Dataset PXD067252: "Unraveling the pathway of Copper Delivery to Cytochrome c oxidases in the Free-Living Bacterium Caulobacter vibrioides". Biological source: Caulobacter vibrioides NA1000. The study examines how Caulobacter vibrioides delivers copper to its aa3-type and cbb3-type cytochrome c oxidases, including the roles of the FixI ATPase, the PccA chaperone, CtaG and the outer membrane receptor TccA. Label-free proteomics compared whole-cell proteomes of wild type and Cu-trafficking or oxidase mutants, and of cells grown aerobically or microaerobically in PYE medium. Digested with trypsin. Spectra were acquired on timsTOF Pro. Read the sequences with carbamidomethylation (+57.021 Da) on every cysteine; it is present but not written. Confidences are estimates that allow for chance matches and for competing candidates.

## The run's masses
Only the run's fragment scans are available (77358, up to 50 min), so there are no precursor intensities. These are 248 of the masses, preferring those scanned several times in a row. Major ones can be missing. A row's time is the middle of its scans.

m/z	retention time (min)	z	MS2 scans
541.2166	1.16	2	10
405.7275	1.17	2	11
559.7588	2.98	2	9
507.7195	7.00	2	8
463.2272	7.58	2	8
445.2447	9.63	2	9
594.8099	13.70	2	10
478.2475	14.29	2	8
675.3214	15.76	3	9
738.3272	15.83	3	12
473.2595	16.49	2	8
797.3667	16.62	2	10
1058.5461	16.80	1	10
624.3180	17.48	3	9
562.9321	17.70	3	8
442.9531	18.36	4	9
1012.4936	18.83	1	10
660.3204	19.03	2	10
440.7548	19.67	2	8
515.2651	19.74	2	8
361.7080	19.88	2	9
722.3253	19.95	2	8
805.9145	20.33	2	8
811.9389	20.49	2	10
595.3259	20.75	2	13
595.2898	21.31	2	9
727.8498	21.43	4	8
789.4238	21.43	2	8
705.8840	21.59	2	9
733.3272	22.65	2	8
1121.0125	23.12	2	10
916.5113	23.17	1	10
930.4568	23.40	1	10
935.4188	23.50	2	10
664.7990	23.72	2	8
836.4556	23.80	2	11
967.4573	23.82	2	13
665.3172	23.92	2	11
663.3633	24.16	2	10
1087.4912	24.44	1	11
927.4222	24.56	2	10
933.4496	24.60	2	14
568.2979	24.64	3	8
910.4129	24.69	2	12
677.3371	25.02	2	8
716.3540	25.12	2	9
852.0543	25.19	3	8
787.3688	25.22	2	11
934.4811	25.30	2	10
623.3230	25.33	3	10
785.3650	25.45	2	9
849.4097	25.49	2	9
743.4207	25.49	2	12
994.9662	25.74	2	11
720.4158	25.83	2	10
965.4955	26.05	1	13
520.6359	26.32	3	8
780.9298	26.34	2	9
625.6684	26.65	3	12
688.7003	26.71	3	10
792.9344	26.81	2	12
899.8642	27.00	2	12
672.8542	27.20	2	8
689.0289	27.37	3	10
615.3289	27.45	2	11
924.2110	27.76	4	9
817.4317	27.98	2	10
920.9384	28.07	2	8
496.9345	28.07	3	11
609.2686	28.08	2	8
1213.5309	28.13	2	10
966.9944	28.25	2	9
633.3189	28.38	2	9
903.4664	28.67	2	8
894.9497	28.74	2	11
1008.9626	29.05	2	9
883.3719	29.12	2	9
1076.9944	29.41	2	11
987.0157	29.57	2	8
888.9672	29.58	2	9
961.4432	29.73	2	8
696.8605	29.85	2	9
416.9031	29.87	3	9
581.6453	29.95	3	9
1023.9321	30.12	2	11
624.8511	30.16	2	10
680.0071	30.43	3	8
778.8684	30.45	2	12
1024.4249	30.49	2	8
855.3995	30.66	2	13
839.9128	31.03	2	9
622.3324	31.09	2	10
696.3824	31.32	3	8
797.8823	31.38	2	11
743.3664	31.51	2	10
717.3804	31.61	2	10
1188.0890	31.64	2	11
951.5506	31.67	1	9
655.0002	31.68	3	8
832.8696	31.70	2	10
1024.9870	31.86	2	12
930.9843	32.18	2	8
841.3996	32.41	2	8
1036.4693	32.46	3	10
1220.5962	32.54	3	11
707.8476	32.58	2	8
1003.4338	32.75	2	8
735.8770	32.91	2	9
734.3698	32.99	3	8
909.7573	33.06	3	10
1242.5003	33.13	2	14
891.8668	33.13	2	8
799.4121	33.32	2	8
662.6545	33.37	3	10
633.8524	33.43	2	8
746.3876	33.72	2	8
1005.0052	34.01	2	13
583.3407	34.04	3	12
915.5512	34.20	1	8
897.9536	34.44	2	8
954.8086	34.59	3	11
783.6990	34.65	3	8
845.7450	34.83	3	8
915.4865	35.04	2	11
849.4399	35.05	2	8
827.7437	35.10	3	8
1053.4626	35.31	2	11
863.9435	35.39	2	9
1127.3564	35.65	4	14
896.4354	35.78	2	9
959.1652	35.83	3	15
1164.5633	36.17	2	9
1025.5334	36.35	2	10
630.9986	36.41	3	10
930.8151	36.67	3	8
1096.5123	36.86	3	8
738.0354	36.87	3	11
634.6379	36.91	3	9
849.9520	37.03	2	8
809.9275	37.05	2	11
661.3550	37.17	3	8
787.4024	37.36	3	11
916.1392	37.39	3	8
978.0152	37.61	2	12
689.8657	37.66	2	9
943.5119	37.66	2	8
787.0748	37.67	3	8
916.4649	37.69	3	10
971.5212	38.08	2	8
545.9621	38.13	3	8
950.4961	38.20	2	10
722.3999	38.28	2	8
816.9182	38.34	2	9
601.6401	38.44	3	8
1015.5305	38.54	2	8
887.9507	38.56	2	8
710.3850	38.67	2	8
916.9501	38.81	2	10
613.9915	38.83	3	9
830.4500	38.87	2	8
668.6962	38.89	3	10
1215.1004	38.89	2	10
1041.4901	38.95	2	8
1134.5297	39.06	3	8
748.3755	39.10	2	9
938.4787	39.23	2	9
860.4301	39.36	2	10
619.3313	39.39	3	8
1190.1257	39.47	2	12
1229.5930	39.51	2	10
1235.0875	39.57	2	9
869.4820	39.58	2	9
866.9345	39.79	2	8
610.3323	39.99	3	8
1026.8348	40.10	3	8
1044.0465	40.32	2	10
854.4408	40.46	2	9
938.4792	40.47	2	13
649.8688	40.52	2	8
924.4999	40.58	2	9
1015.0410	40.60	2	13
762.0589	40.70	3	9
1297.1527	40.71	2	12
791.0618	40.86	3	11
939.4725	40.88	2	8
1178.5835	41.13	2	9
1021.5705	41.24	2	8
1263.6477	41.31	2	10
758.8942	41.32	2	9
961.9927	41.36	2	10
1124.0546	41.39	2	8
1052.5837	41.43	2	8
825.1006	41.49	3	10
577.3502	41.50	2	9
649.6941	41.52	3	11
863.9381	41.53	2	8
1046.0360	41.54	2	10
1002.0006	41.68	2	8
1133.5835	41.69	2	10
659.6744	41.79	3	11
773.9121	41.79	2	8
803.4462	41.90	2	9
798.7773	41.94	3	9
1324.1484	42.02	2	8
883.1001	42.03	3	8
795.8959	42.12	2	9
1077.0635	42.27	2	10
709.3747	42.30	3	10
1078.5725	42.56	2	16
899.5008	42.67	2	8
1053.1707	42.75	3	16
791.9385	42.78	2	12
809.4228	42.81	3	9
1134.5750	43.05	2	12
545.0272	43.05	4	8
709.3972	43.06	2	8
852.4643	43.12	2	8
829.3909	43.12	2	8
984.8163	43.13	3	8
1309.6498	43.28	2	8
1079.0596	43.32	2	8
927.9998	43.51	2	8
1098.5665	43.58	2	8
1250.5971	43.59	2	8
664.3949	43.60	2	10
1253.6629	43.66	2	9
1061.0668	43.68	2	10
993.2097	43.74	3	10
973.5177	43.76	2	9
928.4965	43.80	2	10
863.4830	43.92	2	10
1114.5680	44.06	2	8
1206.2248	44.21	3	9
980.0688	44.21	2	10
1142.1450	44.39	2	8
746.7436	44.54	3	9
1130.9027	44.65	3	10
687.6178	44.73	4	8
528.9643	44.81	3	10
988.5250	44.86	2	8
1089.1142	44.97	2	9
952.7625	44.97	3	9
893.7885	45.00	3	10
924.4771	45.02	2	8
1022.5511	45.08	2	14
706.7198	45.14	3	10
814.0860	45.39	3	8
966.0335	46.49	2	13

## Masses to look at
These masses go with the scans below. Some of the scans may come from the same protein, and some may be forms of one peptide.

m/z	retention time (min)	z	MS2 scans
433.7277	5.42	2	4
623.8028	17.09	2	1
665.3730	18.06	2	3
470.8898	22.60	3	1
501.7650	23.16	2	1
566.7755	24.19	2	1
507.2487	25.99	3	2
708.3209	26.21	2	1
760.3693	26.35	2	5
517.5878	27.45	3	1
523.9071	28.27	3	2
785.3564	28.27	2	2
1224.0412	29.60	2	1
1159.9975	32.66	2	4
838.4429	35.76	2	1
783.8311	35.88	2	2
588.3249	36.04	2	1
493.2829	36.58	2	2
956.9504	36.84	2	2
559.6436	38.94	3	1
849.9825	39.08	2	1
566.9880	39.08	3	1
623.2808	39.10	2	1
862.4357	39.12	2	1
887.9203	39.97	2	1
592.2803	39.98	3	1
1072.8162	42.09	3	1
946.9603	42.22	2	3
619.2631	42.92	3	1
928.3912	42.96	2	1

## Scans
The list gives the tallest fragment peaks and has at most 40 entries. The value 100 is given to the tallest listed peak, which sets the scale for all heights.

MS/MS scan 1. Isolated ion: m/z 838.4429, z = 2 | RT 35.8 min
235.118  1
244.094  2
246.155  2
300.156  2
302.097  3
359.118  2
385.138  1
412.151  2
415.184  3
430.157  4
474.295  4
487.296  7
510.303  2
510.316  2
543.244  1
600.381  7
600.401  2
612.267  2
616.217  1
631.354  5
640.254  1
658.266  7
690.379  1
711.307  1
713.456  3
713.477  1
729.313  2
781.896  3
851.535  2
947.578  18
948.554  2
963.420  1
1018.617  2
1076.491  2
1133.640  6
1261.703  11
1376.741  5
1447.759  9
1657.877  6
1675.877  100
Fragment annotation:
ion	m/z
internal PH	235.12
internal ADG	244.09
y(2)	246.16
b(3)	300.16
internal DAD	302.10
internal DADG	359.12
b(4)	415.18
y(8) 2+	474.30
y(4)	487.30
b(6)	543.24
y(5)	600.38
y(12) 2+	631.35
b(7)-H2O	640.25
b(7)	658.27
b(8)-H2O	711.31
y(6)	713.48
b(8)	729.31
y(15) 2+	781.90
y(8)	947.58
b(10)	963.42
y(9)	1018.62
b(11)	1076.49
y(10)	1133.64
y(12)	1261.70
y(13)	1376.74
y(14)	1447.76
parent	1675.88
Candidates: {"LDADGADAPHLIQLAR": "confident"}
Protein: precorrin-2 dehydrogenase (CCNA_00024, A0A0H3C2J6)

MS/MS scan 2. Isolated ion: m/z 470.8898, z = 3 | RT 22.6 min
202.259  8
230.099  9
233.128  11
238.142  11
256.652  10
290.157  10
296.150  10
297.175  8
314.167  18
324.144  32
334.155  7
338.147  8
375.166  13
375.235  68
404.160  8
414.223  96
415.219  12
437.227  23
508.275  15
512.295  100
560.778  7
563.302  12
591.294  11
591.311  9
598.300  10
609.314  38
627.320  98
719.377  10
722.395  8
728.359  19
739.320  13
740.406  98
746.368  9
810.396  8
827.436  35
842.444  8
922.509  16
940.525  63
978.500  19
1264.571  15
Fragment annotation:
ion	m/z
a(2)	296.15
b(2)	324.14
b(3)	437.23
b(4)	508.28
b(10) 2+	560.78
b(5)-H2O	591.31
b(5)	609.31
b(6)-H2O	728.36
b(6)	746.37
b(12)	1264.57
Candidates: {"HWIATHPYGGSGQ": "confident"}
Protein: Chitooligosaccharide deacetylase (CCNA_02688, A0A0H3CB99)
Probable co-eluting peptide: LSLDHVTR (2+, m/z 470.76): y(3) 375.24, y(4) 512.30, y(5) 627.32, y(6) 740.41, y(7) 827.44

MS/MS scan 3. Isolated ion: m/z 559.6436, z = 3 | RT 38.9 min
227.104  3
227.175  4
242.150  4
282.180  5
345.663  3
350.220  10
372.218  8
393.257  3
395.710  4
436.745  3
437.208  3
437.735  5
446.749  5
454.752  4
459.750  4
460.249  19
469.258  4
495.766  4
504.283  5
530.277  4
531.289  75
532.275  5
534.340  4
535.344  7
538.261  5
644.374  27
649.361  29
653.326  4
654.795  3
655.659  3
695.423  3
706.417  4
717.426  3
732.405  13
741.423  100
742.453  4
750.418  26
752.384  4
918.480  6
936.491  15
Fragment annotation:
ion	m/z
internal PIA	282.18
b(3)	350.22
b(8)-H2O 2+	459.75
y(4)	460.25
y(5)	531.29
b(5)	534.34
y(6)	644.37
b(6)	649.36
b(7)-H2O	732.41
y(7)	741.42
b(7)	750.42
b(8)-H2O	918.48
b(8)	936.49
Candidates: {"LVHALDTWPIAVEGR": "confident"}
Protein: rRNA methylase (CCNA_01385, A0A0H3C7Y8)

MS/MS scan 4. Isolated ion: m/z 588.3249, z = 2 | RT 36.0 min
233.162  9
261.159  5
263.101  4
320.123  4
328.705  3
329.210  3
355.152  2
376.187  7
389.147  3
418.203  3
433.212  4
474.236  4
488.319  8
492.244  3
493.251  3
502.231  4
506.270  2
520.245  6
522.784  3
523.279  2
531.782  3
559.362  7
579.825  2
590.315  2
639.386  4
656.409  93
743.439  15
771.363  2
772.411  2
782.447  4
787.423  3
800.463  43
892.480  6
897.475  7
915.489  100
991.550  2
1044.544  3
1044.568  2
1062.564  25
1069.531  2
Fragment annotation:
ion	m/z
a(2)	233.16
b(2)	261.16
internal FD	263.10
internal FDG	320.12
y(6) 2+	328.71
b(3)	376.19
b(4)	433.21
y(4)	488.32
a(5)	492.24
b(5)-H2O	502.23
b(5)	520.25
y(10) 2+	531.78
y(6)-NH3	639.39
y(6)	656.41
y(7)	743.44
b(8)-H2O	771.36
y(8)-H2O	782.45
y(8)	800.46
y(9)-H2O	897.48
y(9)	915.49
y(10)-H2O	1044.54
y(10)	1062.56
Candidates: {"LFDGSPATLVR": "confident"}
Protein: precorrin-2 dehydrogenase (CCNA_00024, A0A0H3C2J6)

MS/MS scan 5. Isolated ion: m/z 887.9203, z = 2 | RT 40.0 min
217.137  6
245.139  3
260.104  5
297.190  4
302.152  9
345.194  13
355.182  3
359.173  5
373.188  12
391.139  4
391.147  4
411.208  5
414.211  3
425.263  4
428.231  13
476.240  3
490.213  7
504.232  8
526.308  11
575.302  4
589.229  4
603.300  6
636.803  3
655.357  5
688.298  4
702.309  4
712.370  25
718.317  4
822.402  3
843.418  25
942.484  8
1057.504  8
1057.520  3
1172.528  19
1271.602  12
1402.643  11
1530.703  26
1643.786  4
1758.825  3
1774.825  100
Fragment annotation:
ion	m/z
a(2)	217.14
internal GAM	260.10
b(3)	302.15
a(4)	345.19
b(4)-H2O	355.18
internal GAMV	359.17
b(4)	373.19
y(3)	425.26
b(5)	504.23
y(4)	526.31
a(6)	575.30
b(6)	603.30
y(5)	655.36
y(6)	712.37
b(7)	718.32
y(15) 2+	822.40
y(7)	843.42
y(8)	942.48
y(9)	1057.50
y(10)	1172.53
y(11)	1271.60
y(12)	1402.64
y(14)	1530.70
y(15)	1643.79
parent	1774.83
Candidates: {"MIGAMVDDVMGETLHR": "confident"}
Protein: Deoxyguanosinetriphosphate triphosphohydrolase-like protein (CCNA_02087, B8GX62)

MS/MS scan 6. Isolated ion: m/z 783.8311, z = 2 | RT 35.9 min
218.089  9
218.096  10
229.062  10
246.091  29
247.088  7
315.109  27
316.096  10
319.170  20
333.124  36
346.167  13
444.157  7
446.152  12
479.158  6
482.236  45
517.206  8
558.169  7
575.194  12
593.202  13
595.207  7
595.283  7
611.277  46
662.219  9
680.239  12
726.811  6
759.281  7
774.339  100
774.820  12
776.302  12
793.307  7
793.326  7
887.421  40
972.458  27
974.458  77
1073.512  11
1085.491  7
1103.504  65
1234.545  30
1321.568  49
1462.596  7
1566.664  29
Fragment annotation:
ion	m/z
a(2)	218.10
b(2)-NH3	229.06
b(2)	246.09
b(3)-H2O	315.11
b(3)-NH3	316.10
y(3)	319.17
b(3)	333.12
b(4)-H2O	446.15
y(4)	482.24
b(5)-H2O	575.19
b(5)	593.20
y(5)	611.28
b(6)-H2O	662.22
b(6)	680.24
y(12) 2+	726.81
y(6)	774.34
parent-H2O 2+	774.82
b(7)-NH3	776.30
b(7)	793.33
y(7)	887.42
y(8)	974.46
y(9)-H2O	1085.49
y(9)	1103.50
y(10)	1234.55
y(11)	1321.57
parent	1566.66
Candidates: {"NMSMESLYEYGSR": "confident"}
Protein: Chitooligosaccharide deacetylase (CCNA_02688, A0A0H3CB99)

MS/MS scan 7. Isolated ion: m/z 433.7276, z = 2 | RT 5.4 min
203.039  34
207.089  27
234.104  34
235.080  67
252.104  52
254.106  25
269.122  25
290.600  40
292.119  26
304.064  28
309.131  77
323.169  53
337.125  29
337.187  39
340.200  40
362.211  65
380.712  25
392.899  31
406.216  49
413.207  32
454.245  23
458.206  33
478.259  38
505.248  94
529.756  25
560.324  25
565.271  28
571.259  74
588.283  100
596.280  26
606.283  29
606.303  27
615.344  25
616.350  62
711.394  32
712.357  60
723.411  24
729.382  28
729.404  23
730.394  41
Fragment annotation:
ion	m/z
b(2)-NH3	235.08
internal NGP	269.12
b(3)	309.13
b(5)	505.25
b(6)-H2O	588.28
b(6)	606.30
y(6)	615.34
y(7)-NH3	712.36
y(7)	729.38
Candidates: {"HNGPVTNK": "confident"}
Protein: Deoxyguanosinetriphosphate triphosphohydrolase-like protein (CCNA_02087, B8GX62)

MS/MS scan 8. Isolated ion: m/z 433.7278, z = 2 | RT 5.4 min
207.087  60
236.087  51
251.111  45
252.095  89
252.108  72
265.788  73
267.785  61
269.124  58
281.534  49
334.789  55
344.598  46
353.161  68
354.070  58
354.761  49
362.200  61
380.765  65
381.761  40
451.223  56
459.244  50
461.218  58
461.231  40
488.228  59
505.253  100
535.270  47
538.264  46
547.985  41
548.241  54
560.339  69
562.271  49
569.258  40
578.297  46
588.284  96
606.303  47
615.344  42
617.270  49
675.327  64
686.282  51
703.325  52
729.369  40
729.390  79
Same precursor as scan 7 and at about the same time. Shared peaks include that scan's b(5), b(6), y(6) and y(7).
Fragment annotation:
ion	m/z
b(2)	252.11
internal NGP	269.12
y(3)	362.20
b(5)-NH3	488.23
b(5)	505.25
b(6)-H2O	588.28
b(6)	606.30
y(6)	615.34
b(7)-NH3	703.33
y(7)	729.39
Candidates: {"HNGPVTNK": "confident"}
Protein: Deoxyguanosinetriphosphate triphosphohydrolase-like protein (CCNA_02087, B8GX62)

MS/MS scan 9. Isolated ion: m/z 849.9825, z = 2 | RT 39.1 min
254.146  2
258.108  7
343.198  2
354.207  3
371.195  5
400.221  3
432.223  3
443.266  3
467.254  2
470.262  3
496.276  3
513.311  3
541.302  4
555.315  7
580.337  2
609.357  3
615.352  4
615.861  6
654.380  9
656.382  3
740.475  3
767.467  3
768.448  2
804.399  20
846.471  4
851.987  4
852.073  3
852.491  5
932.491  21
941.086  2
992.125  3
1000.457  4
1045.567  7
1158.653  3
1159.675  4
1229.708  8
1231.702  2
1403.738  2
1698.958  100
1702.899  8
Fragment annotation:
ion	m/z
b(3)	258.11
a(4)	343.20
b(4)	371.20
y(4)	432.22
b(5)	470.26
b(6)	541.30
y(11) 2+	615.35
b(7)	654.38
y(12)-NH3 2+	656.38
b(8)	767.47
y(7)	804.40
y(8)	932.49
y(9)	1045.57
y(10)	1158.65
y(11)	1229.71
parent	1698.96
Candidates: {"GAELVALIKPQFEAGR": "confident"}
Protein: rRNA methylase (CCNA_01385, A0A0H3C7Y8)

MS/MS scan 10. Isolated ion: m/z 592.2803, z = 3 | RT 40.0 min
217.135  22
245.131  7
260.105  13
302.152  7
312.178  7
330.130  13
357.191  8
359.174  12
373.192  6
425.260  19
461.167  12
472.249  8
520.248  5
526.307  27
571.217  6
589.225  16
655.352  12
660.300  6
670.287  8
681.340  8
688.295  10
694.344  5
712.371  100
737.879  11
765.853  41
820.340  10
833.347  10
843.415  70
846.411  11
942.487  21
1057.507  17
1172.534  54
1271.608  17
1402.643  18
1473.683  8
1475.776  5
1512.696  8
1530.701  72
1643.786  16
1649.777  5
The same neutral mass as scan 5, in a different charge state and at about the same time. Recurring here: that scan's y(7), y(8), y(9), y(10), y(11), y(12), y(14) and y(15).
Fragment annotation:
ion	m/z
a(2)	217.14
b(2)	245.13
internal GAM	260.11
b(3)	302.15
y(2)	312.18
internal VDD	330.13
internal GAMV	359.17
b(4)	373.19
y(3)	425.26
internal MVDD	461.17
y(9)-H2O 2+	520.25
y(4)	526.31
y(5)	655.35
y(6)	712.37
y(14) 2+	765.85
b(8)	833.35
y(7)	843.42
y(8)	942.49
y(9)	1057.51
y(10)	1172.53
y(11)	1271.61
y(12)	1402.64
y(13)	1473.68
y(14)-H2O	1512.70
y(14)	1530.70
y(15)	1643.79
Candidates: {"MIGAMVDDVMGETLHR": "confident"}
Protein: Deoxyguanosinetriphosphate triphosphohydrolase-like protein (CCNA_02087, B8GX62)

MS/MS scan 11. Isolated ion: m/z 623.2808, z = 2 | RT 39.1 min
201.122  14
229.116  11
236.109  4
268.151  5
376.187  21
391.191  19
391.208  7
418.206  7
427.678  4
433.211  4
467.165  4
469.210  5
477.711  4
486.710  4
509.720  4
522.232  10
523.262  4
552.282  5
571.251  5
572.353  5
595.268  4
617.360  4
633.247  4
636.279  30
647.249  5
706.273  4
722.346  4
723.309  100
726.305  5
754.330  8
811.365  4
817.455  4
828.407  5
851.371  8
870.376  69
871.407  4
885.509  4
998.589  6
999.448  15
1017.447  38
Fragment annotation:
ion	m/z
a(2)	201.12
b(2)	229.12
b(3)	376.19
y(3)	391.19
y(4)	522.23
b(4)	523.26
y(5)	636.28
y(6)-NH3	706.27
y(6)	723.31
y(7)	870.38
y(8)-H2O	999.45
y(8)	1017.45
Candidates: {"DLFFSNMSER": "confident"}
Protein: Flagellar motor switch protein FliG (fliG, Q04955)

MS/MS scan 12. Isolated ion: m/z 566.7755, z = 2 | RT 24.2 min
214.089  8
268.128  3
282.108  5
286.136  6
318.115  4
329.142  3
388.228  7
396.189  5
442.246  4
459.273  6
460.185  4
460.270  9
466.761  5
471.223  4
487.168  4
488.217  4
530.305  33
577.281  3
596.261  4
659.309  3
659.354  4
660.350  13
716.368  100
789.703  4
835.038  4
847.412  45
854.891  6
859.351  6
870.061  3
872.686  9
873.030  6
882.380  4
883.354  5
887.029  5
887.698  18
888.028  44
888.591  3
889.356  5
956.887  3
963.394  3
Fragment annotation:
ion	m/z
b(3)-H2O	268.13
b(3)	286.14
y(4)	388.23
y(5)-NH3	442.25
y(5)	459.27
y(6)	530.31
y(7)	659.35
y(8)	716.37
y(9)	847.41
Candidates: {"DAVMGEAAAAAR": "confident"}
Protein: precorrin-2 dehydrogenase (CCNA_00024, A0A0H3C2J6)

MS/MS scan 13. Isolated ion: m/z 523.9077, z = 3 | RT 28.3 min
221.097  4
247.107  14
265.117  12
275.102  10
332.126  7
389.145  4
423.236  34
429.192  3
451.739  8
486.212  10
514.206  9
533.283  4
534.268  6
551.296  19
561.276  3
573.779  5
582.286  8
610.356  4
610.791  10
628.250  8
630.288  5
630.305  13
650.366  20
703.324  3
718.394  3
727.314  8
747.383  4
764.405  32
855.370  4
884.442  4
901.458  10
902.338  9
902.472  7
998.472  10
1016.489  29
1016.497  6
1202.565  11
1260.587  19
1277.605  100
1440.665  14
Fragment annotation:
ion	m/z
a(2)	265.12
b(2)-H2O	275.10
b(3)-H2O	332.13
b(4)-H2O	389.15
y(3)	423.24
internal FDHN	514.21
y(4)-H2O	533.28
y(4)-NH3	534.27
y(4)	551.30
y(9)-NH3 2+	573.78
y(9) 2+	582.29
y(10) 2+	610.79
y(11)-H2O 2+	630.31
y(5)	650.37
y(6)-NH3	747.38
y(6)	764.41
y(7)-NH3	884.44
y(7)	901.46
b(8)-H2O	902.34
y(8)-H2O	998.47
y(8)	1016.49
y(10)-H2O	1202.57
y(11)-NH3	1260.59
y(11)	1277.61
y(12)	1440.67
Candidates: {"EYGGFDHNVQTFR": "confident"}
Protein: Deoxyguanosinetriphosphate triphosphohydrolase-like protein (CCNA_02087, B8GX62)

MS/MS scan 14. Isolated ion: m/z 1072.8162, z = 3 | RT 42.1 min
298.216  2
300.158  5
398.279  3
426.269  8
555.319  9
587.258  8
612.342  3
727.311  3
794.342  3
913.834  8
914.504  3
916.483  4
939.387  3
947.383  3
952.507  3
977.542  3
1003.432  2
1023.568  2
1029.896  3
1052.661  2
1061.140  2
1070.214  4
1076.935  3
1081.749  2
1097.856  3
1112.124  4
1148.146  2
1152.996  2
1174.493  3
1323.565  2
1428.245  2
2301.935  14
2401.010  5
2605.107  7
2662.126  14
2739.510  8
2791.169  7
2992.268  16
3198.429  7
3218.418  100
Fragment annotation:
ion	m/z
b(3)	298.22
a(4)	398.28
b(4)	426.27
b(5)	555.32
y(9) 2+	587.26
b(6)	612.34
y(6)	727.31
y(13) 2+	794.34
y(17)-H2O 2+	1003.43
y(19)	2301.94
y(20)	2401.01
b(23)	2605.11
y(23)	2662.13
y(24)	2791.17
Candidates: {"LIAQEGGFVYDADSYADDLPYWDDQHGR": "fairly confident"}
Protein: Chitooligosaccharide deacetylase (CCNA_02688, A0A0H3CB99)

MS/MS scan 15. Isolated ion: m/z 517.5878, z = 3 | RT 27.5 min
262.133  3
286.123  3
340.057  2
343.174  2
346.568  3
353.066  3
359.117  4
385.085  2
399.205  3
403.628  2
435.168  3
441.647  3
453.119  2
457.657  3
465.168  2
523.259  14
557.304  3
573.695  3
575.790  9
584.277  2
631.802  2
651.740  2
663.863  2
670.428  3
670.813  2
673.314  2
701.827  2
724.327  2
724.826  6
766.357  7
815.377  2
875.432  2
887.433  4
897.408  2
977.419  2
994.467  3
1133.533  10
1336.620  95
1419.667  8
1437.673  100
Fragment annotation:
ion	m/z
y(4) 2+	262.13
internal PMG	286.12
y(3)-NH3	343.17
y(4)	523.26
b(5)	557.30
y(9) 2+	575.79
y(10)-NH3 2+	631.80
y(6)	766.36
y(7)	897.41
y(8)-NH3	977.42
y(8)	994.47
y(9)-NH3	1133.53
y(11)	1336.62
y(12)-H2O	1419.67
y(12)	1437.67
Candidates: {"LTGERPMGWYQGR": "confident"}
Protein: Chitooligosaccharide deacetylase (CCNA_02688, A0A0H3CB99)

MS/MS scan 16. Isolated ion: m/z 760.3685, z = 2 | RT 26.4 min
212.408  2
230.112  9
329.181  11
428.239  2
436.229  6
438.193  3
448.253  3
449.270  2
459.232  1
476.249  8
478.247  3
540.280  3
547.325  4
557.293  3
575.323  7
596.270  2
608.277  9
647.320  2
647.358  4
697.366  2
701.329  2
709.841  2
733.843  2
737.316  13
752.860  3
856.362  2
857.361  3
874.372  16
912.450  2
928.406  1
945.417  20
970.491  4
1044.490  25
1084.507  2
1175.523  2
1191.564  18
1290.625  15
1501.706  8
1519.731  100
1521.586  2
Fragment annotation:
ion	m/z
b(2)	230.11
b(3)	329.18
y(3)	436.23
a(4)	448.25
b(4)-NH3	459.23
b(4)	476.25
a(5)	547.33
b(5)	575.32
y(10) 2+	596.27
y(5)	608.28
y(12)-NH3 2+	701.33
y(12) 2+	709.84
y(6)	737.32
y(7)-H2O	856.36
y(7)-NH3	857.36
y(7)	874.37
b(8)	912.45
y(8)-NH3	928.41
y(8)	945.42
y(9)	1044.49
b(10)	1084.51
y(10)	1191.56
y(11)	1290.63
parent	1519.73
Candidates: {"TQVFVAHEGDNFR": "confident"}
Protein: Deoxyguanosinetriphosphate triphosphohydrolase-like protein (CCNA_02087, B8GX62)

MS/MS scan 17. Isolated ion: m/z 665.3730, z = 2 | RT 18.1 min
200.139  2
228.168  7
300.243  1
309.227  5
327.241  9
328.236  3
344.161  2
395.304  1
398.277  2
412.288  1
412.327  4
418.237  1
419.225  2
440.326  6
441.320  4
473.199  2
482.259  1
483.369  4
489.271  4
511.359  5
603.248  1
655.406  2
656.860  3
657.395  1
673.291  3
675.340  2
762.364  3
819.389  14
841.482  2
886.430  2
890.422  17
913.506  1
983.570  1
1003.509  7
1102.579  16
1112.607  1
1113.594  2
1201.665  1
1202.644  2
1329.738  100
Fragment annotation:
ion	m/z
y(2)-H2O	200.14
b(2)	228.17
b(3)-H2O	309.23
b(3)	327.24
a(4)	412.33
y(4)	418.24
b(4)	440.33
a(5)	483.37
y(5)	489.27
b(5)	511.36
b(7)	655.41
parent-NH3 2+	656.86
y(7)	675.34
y(8)	762.36
y(9)	819.39
b(9)	841.48
y(10)	890.42
b(11)	983.57
y(11)	1003.51
y(12)	1102.58
b(12)	1112.61
y(13)	1201.67
parent	1329.74
Candidates: {"KVVIAGSGEAAEAK": "confident"}
Protein: precorrin-2 dehydrogenase (CCNA_00024, A0A0H3C2J6)

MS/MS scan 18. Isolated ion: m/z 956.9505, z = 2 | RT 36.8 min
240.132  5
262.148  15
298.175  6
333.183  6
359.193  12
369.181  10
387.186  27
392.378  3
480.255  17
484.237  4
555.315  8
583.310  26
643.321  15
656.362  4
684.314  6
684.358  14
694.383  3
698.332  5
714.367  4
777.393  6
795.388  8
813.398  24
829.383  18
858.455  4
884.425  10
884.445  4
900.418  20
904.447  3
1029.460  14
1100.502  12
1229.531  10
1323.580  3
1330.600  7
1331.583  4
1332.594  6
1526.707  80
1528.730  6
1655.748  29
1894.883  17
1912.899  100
Fragment annotation:
ion	m/z
b(3)-H2O	240.13
y(2)	262.15
internal PVT	298.18
y(3)	333.18
a(4)	359.19
b(4)-H2O	369.18
b(4)	387.19
y(4)	480.26
b(5)	484.24
a(6)	555.32
b(6)	583.31
y(5)	643.32
a(7)	656.36
b(7)	684.36
y(6)	714.37
b(8)-H2O	795.39
b(8)	813.40
y(7)	829.38
b(9)	884.45
y(8)	900.42
y(9)	1029.46
y(10)	1100.50
y(11)	1229.53
y(12)	1330.60
y(14)	1526.71
y(15)	1655.75
parent	1912.90
Candidates: {"GTVEPVTEAEADAYFASR": "confident"}
Protein: Pyridoxine/pyridoxamine 5'-phosphate oxidase (pdxH, B8H292)

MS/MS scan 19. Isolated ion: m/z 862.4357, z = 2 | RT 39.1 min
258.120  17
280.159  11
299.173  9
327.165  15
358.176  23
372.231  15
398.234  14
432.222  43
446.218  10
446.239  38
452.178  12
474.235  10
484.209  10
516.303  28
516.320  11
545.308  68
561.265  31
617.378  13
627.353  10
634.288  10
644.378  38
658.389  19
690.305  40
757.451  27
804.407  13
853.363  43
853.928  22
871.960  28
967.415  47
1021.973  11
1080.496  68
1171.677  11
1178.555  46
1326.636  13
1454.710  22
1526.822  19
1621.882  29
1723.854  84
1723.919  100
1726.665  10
Fragment annotation:
ion	m/z
internal AVQ	299.17
y(3)-NH3	358.18
b(4)	398.23
y(4)	432.22
internal AVQF	446.24
y(8) 2+	484.21
b(5)	545.31
y(5)	561.27
b(6)-NH3	627.35
b(6)	644.38
y(6)	690.31
b(7)	757.45
y(7)	853.36
parent-NH3 2+	853.93
y(8)	967.42
y(9)	1080.50
y(11)	1326.64
y(12)	1454.71
Candidates: {"VAVQFVLNYEEGAER": "confident"}
Protein: Chitooligosaccharide deacetylase (CCNA_02688, A0A0H3CB99)

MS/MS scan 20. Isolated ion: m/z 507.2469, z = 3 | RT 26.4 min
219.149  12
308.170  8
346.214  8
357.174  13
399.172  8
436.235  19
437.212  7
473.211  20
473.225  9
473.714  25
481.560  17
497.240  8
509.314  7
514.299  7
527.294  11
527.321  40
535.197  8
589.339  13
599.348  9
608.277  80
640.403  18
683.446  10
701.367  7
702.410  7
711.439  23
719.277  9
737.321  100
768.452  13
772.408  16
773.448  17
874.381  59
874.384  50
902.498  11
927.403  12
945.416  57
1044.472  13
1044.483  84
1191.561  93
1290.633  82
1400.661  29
Same neutral mass as scan 16, at another charge and at about the same time. Shared peaks include that scan's y(3), y(5), y(6), y(7), y(8), y(9), y(10) and y(11).
Fragment annotation:
ion	m/z
internal VAH	308.17
internal VFV	346.21
y(3)	436.24
internal VAHE	437.21
y(8) 2+	473.21
y(5)	608.28
y(6)	737.32
y(7)	874.38
y(8)-H2O	927.40
y(8)	945.42
y(9)	1044.48
y(10)	1191.56
y(11)	1290.63
y(12)-H2O	1400.66
Candidates: {"TQVFVAHEGDNFR": "confident"}
Protein: Deoxyguanosinetriphosphate triphosphohydrolase-like protein (CCNA_02087, B8GX62)

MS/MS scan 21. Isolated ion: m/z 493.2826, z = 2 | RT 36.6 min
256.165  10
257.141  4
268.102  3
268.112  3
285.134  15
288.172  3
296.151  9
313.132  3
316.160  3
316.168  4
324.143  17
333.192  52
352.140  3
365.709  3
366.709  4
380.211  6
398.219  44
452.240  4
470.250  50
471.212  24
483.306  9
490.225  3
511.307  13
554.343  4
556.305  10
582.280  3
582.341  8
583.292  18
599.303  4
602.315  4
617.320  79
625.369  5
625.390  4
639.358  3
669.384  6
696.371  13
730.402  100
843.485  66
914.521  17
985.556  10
Fragment annotation:
ion	m/z
b(3)	256.17
internal FH-CO	257.14
internal FH	285.13
internal HW-CO	296.15
y(2)-NH3	316.17
internal HW	324.14
y(2)	333.19
y(5) 2+	365.71
internal LFH	398.22
y(3)-H2O	452.24
y(3)	470.25
internal FHW	471.21
y(4)	617.32
y(5)	730.40
y(6)	843.49
y(7)	914.52
parent	985.56
Candidates: {"AALLFHWK": "confident"}
Protein: Pyridoxine/pyridoxamine 5'-phosphate oxidase (pdxH, B8H292)

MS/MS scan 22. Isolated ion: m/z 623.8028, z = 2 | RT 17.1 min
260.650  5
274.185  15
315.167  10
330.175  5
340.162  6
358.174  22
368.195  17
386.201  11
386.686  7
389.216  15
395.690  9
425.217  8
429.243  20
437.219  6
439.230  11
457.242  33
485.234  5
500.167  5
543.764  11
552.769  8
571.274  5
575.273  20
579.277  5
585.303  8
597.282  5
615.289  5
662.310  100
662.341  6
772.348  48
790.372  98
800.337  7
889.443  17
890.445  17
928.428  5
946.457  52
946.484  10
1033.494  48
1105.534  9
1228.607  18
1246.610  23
Fragment annotation:
ion	m/z
y(2)	274.19
internal VQS	315.17
b(5)-H2O	340.16
b(5)	358.17
y(7)-H2O 2+	386.69
y(3)	389.22
y(7) 2+	395.69
b(6)-H2O	439.23
b(6)	457.24
y(11)-H2O 2+	543.76
y(11) 2+	552.77
y(12)-H2O 2+	579.28
b(7)	585.30
parent-NH3 2+	615.29
y(6)	662.31
y(7)	790.37
y(8)	889.44
y(8) M+1	890.45
y(9)	946.46
y(10)	1033.49
parent	1246.61
Candidates: {"AAASGVQSADDVR": "confident"}
Protein: Deoxyguanosinetriphosphate triphosphohydrolase-like protein (CCNA_02087, B8GX62)

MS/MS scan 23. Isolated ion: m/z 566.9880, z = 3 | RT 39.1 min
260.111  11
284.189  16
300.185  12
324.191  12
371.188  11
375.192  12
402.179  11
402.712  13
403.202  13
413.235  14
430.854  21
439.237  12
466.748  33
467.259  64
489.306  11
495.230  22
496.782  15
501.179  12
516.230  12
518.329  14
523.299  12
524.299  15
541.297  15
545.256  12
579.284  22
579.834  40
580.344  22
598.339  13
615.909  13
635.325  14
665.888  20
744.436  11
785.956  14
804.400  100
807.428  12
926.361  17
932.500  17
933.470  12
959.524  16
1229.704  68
The same neutral mass as scan 9, at another charge and at about the same time. Shared peaks include scan 9's b(4), b(6), y(7), y(8) and y(11).
Fragment annotation:
ion	m/z
b(4)	371.19
y(8) 2+	466.75
y(9) 2+	523.30
b(6)	541.30
y(5)	579.28
y(10) 2+	579.83
y(14) 2+	785.96
y(7)	804.40
y(8)	932.50
y(11)	1229.70
Candidates: {"GAELVALIKPQFEAGR": "confident"}
Protein: rRNA methylase (CCNA_01385, A0A0H3C7Y8)

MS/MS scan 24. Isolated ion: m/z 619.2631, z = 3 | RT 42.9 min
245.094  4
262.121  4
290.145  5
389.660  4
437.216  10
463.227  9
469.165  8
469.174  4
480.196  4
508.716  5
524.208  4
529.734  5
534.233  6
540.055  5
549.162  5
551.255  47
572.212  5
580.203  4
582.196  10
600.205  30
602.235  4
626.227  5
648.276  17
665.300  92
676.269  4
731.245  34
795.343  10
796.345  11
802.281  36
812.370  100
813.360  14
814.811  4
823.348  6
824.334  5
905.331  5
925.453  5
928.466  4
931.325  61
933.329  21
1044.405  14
Fragment annotation:
ion	m/z
y(2)	290.15
y(3)	437.22
y(7) 2+	463.23
b(4)	469.17
y(4)-NH3	534.23
y(4)	551.26
a(5)	572.21
b(5)-H2O	582.20
b(5)	600.21
y(5)-NH3	648.28
y(5)	665.30
b(6)	731.25
y(6)-NH3	795.34
y(6)-NH3 M+1	796.35
b(7)	802.28
y(6)	812.37
y(7)	925.45
b(8)	931.33
b(9)	1044.41
Candidates: {"DSHEMMAEIFNNFDR": "confident"}
Protein: Flagellar motor switch protein FliG (fliG, Q04955)

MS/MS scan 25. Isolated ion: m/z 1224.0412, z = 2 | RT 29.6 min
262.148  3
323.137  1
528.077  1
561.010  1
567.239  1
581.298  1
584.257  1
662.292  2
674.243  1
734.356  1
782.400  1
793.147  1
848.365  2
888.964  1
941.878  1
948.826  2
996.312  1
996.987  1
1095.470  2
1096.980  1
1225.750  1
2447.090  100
Fragment annotation:
ion	m/z
y(2)	262.15
b(5)-NH3	567.24
b(5)	584.26
y(6)	662.29
b(14)-NH3 2+	734.36
y(8)	848.37
y(21) 2+	1095.47
Candidates: {"KEPNDPNAMTVSTVDADGMPDSR": "tentative"}
Protein: Pyridoxine/pyridoxamine 5'-phosphate oxidase (pdxH, B8H292), if the peptide is right

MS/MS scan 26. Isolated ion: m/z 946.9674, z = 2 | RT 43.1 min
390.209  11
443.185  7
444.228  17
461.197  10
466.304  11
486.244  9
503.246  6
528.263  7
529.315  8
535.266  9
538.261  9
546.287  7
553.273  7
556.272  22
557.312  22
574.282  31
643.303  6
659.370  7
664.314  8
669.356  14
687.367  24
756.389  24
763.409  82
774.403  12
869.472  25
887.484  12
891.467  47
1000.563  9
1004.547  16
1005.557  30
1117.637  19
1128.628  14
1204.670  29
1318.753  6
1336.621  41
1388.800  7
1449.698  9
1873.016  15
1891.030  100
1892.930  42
Fragment annotation:
ion	m/z
b(4)	444.23
a(5)	529.32
y(4)	535.27
b(5)	557.31
y(5)	664.31
y(11)	1336.62
y(12)	1449.70
parent	1892.93
Candidates: {"VLACLPEDFALECVTR": "fairly confident"}
Protein: Flagellar motor switch protein FliG (fliG, Q04955)
Probable co-eluting peptide: LSGSSAALSIIQPLYTGGR (2+, m/z 946.02): y(4) 390.21, b(6) 503.25, y(5) 553.27, b(7) 574.28, b(8) 687.37, y(7) 763.41, b(9) 774.40, b(10) 887.48, y(8) 891.47, b(11) 1000.56, y(9) 1004.55, y(10) 1117.64, b(12) 1128.63, y(11) 1204.67

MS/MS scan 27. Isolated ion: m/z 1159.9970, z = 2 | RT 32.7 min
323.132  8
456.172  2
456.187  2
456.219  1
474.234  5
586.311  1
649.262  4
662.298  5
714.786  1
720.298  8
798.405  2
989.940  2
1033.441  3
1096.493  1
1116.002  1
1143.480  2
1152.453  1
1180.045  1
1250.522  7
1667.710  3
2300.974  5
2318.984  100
Fragment annotation:
ion	m/z
b(3)-H2O	323.13
b(4)	456.17
y(4)-H2O	456.22
y(4)	474.23
b(6)-H2O	649.26
y(6)	662.30
b(7)-H2O	720.30
y(19) 2+	989.94
y(12)	1250.52
Candidates: {"EPNDPNAMTVSTVDADGMPDSR": "tentative"}
Protein: Pyridoxine/pyridoxamine 5'-phosphate oxidase (pdxH, B8H292), if the peptide is right

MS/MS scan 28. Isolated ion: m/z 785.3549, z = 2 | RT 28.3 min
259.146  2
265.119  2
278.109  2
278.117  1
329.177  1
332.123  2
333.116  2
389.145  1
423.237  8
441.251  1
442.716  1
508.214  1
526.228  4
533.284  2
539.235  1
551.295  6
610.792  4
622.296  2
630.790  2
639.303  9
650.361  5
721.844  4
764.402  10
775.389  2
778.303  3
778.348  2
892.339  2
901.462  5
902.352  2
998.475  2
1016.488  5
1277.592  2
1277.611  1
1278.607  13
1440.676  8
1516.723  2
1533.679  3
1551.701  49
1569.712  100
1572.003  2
Same neutral mass as scan 13, at another charge and at about the same time. The peaks in common include that scan's y(4), y(5), y(6), y(7), y(8), y(10) 2+, y(11) and y(12).
Fragment annotation:
ion	m/z
a(2)	265.12
b(3)-H2O	332.12
b(4)-H2O	389.15
y(3)	423.24
y(7)-NH3 2+	442.72
y(4)-H2O	533.28
y(4)	551.30
y(10) 2+	610.79
y(11)-NH3 2+	630.79
y(11) 2+	639.30
y(5)	650.36
y(6)	764.40
y(7)	901.46
b(8)-H2O	902.35
y(8)-H2O	998.48
y(8)	1016.49
y(11)	1277.61
y(12)	1440.68
parent	1569.71
Candidates: {"EYGGFDHNVQTFR": "confident"}
Protein: Deoxyguanosinetriphosphate triphosphohydrolase-like protein (CCNA_02087, B8GX62)

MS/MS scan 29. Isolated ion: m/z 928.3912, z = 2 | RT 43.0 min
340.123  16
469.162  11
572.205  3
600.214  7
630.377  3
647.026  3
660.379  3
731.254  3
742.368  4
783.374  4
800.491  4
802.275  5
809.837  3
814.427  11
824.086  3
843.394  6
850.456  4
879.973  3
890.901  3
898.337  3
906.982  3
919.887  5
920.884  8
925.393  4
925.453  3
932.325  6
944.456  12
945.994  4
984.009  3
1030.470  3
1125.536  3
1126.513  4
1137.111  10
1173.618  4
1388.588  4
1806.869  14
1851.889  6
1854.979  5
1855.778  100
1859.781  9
The same neutral mass as scan 24, in a different charge state and at about the same time. The peaks in common include that scan's b(4), b(5), b(6), b(7) and y(7).
Fragment annotation:
ion	m/z
b(3)	340.12
b(4)	469.16
b(5)	600.21
b(6)	731.25
b(7)	802.28
parent-NH3 2+	919.89
y(7)	925.45
y(9)	1125.54
parent	1855.78
Candidates: {"DSHEMMAEIFNNFDR": "fairly confident"}
Protein: Flagellar motor switch protein FliG (fliG, Q04955)

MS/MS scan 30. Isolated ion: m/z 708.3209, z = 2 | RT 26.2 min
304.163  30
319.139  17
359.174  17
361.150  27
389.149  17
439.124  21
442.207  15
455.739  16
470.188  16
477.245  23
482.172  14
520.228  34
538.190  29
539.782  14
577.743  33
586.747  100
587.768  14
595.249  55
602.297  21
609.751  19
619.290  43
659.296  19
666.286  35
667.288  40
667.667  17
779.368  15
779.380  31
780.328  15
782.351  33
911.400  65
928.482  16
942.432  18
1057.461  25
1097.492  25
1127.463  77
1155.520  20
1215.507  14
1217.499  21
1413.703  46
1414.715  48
Fragment annotation:
ion	m/z
b(3)	359.17
y(5)	595.25
y(6)	666.29
y(7)	779.37
y(8)	942.43
y(9)	1057.46
y(10)	1217.50
Candidates: {"VVCDYIAGM(ox)TDR": "confident"}
Protein: Deoxyguanosinetriphosphate triphosphohydrolase-like protein (CCNA_02087, B8GX62)

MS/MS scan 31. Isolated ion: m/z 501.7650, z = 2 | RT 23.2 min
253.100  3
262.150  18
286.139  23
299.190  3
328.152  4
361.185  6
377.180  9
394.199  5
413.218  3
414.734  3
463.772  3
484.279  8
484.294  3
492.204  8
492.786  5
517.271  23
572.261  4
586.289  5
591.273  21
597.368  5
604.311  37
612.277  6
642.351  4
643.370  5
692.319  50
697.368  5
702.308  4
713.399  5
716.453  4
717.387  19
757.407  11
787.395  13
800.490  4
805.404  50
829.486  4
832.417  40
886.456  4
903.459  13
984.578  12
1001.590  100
Fragment annotation:
ion	m/z
b(3)	286.14
y(3)	361.19
y(5)	517.27
y(6)-H2O	586.29
y(6)	604.31
b(7)	642.35
y(7)	717.39
y(8)	832.42
y(9)	903.46
Candidates: {"VADLSGVDAR": "confident"}
Protein: rRNA methylase (CCNA_01385, A0A0H3C7Y8)

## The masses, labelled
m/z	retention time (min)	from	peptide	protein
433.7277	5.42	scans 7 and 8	HNGPVTNK	CCNA_02087
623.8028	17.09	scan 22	AAASGVQSADDVR	CCNA_02087
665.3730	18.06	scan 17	KVVIAGSGEAAEAK	precorrin-2 dehydrogenase (A0A0H3C2J6)
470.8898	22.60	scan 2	HWIATHPYGGSGQ	Chitooligosaccharide deacetylase (A0A0H3CB99)
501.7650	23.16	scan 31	VADLSGVDAR	rRNA methylase (A0A0H3C7Y8)
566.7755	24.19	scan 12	DAVMGEAAAAAR	precorrin-2 dehydrogenase (A0A0H3C2J6)
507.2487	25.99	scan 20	TQVFVAHEGDNFR	CCNA_02087
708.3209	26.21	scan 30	VVCDYIAGM(ox)TDR	CCNA_02087
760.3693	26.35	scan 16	TQVFVAHEGDNFR	CCNA_02087
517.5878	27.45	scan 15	LTGERPMGWYQGR	Chitooligosaccharide deacetylase (A0A0H3CB99)
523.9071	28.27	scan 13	EYGGFDHNVQTFR	CCNA_02087
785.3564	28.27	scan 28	EYGGFDHNVQTFR	CCNA_02087
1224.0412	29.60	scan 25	KEPNDPNAMTVSTVDADGMPDSR (uncertain)	pdxH, if the peptide is right
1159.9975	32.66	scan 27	EPNDPNAMTVSTVDADGMPDSR (uncertain)	pdxH, if the peptide is right
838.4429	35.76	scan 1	LDADGADAPHLIQLAR	precorrin-2 dehydrogenase (A0A0H3C2J6)
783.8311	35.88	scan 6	NMSMESLYEYGSR	Chitooligosaccharide deacetylase (A0A0H3CB99)
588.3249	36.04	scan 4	LFDGSPATLVR	precorrin-2 dehydrogenase (A0A0H3C2J6)
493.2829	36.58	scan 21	AALLFHWK	pdxH
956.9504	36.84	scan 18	GTVEPVTEAEADAYFASR	pdxH
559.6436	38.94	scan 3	LVHALDTWPIAVEGR	rRNA methylase (A0A0H3C7Y8)
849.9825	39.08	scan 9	GAELVALIKPQFEAGR	rRNA methylase (A0A0H3C7Y8)
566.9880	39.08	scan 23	GAELVALIKPQFEAGR	rRNA methylase (A0A0H3C7Y8)
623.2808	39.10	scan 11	DLFFSNMSER	fliG
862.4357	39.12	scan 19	VAVQFVLNYEEGAER	Chitooligosaccharide deacetylase (A0A0H3CB99)
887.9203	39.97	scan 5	MIGAMVDDVMGETLHR	CCNA_02087
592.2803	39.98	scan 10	MIGAMVDDVMGETLHR	CCNA_02087
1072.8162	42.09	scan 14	LIAQEGGFVYDADSYADDLPYWDDQHGR	Chitooligosaccharide deacetylase (A0A0H3CB99)
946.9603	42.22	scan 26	VLACLPEDFALECVTR	fliG
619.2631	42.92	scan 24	DSHEMMAEIFNNFDR	fliG
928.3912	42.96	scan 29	DSHEMMAEIFNNFDR	fliG

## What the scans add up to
- Scans 1, 4, 12 and 17: 4 peptides of precorrin-2 dehydrogenase (CCNA_00024, A0A0H3C2J6). These scans cover residues 14-27, 30-40, 163-174 and 246-261 of its 296 residues.
- Scans 2, 6, 14, 15 and 19: 5 peptides of Chitooligosaccharide deacetylase (CCNA_02688, A0A0H3CB99). These scans cover residues 25-39, 66-78, 153-165, 173-200 and 292-304 of its 304 residues.
- Scans 3, 9, 23 and 31: 3 peptides of rRNA methylase (CCNA_01385, A0A0H3C7Y8). These scans cover residues 67-81, 125-134 and 171-186 of its 243 residues.
- Scans 5, 7, 8, 10, 13, 16, 20, 22, 28 and 30: 6 peptides of Deoxyguanosinetriphosphate triphosphohydrolase-like protein (CCNA_02087, B8GX62). These scans cover residues 56-68, 123-135, 163-170, 261-289 and 367-378 of its 394 residues.
- Scans 11, 24, 26 and 29: 3 peptides of Flagellar motor switch protein FliG (fliG, Q04955). These scans cover residues 151-166, 200-214 and 278-287 of its 340 residues.
- Scans 18 and 21: 2 peptides of Pyridoxine/pyridoxamine 5'-phosphate oxidase (pdxH, B8H292). These scans cover residues 103-110 and 120-137 of its 222 residues. Scans 25 and 27 may belong here too.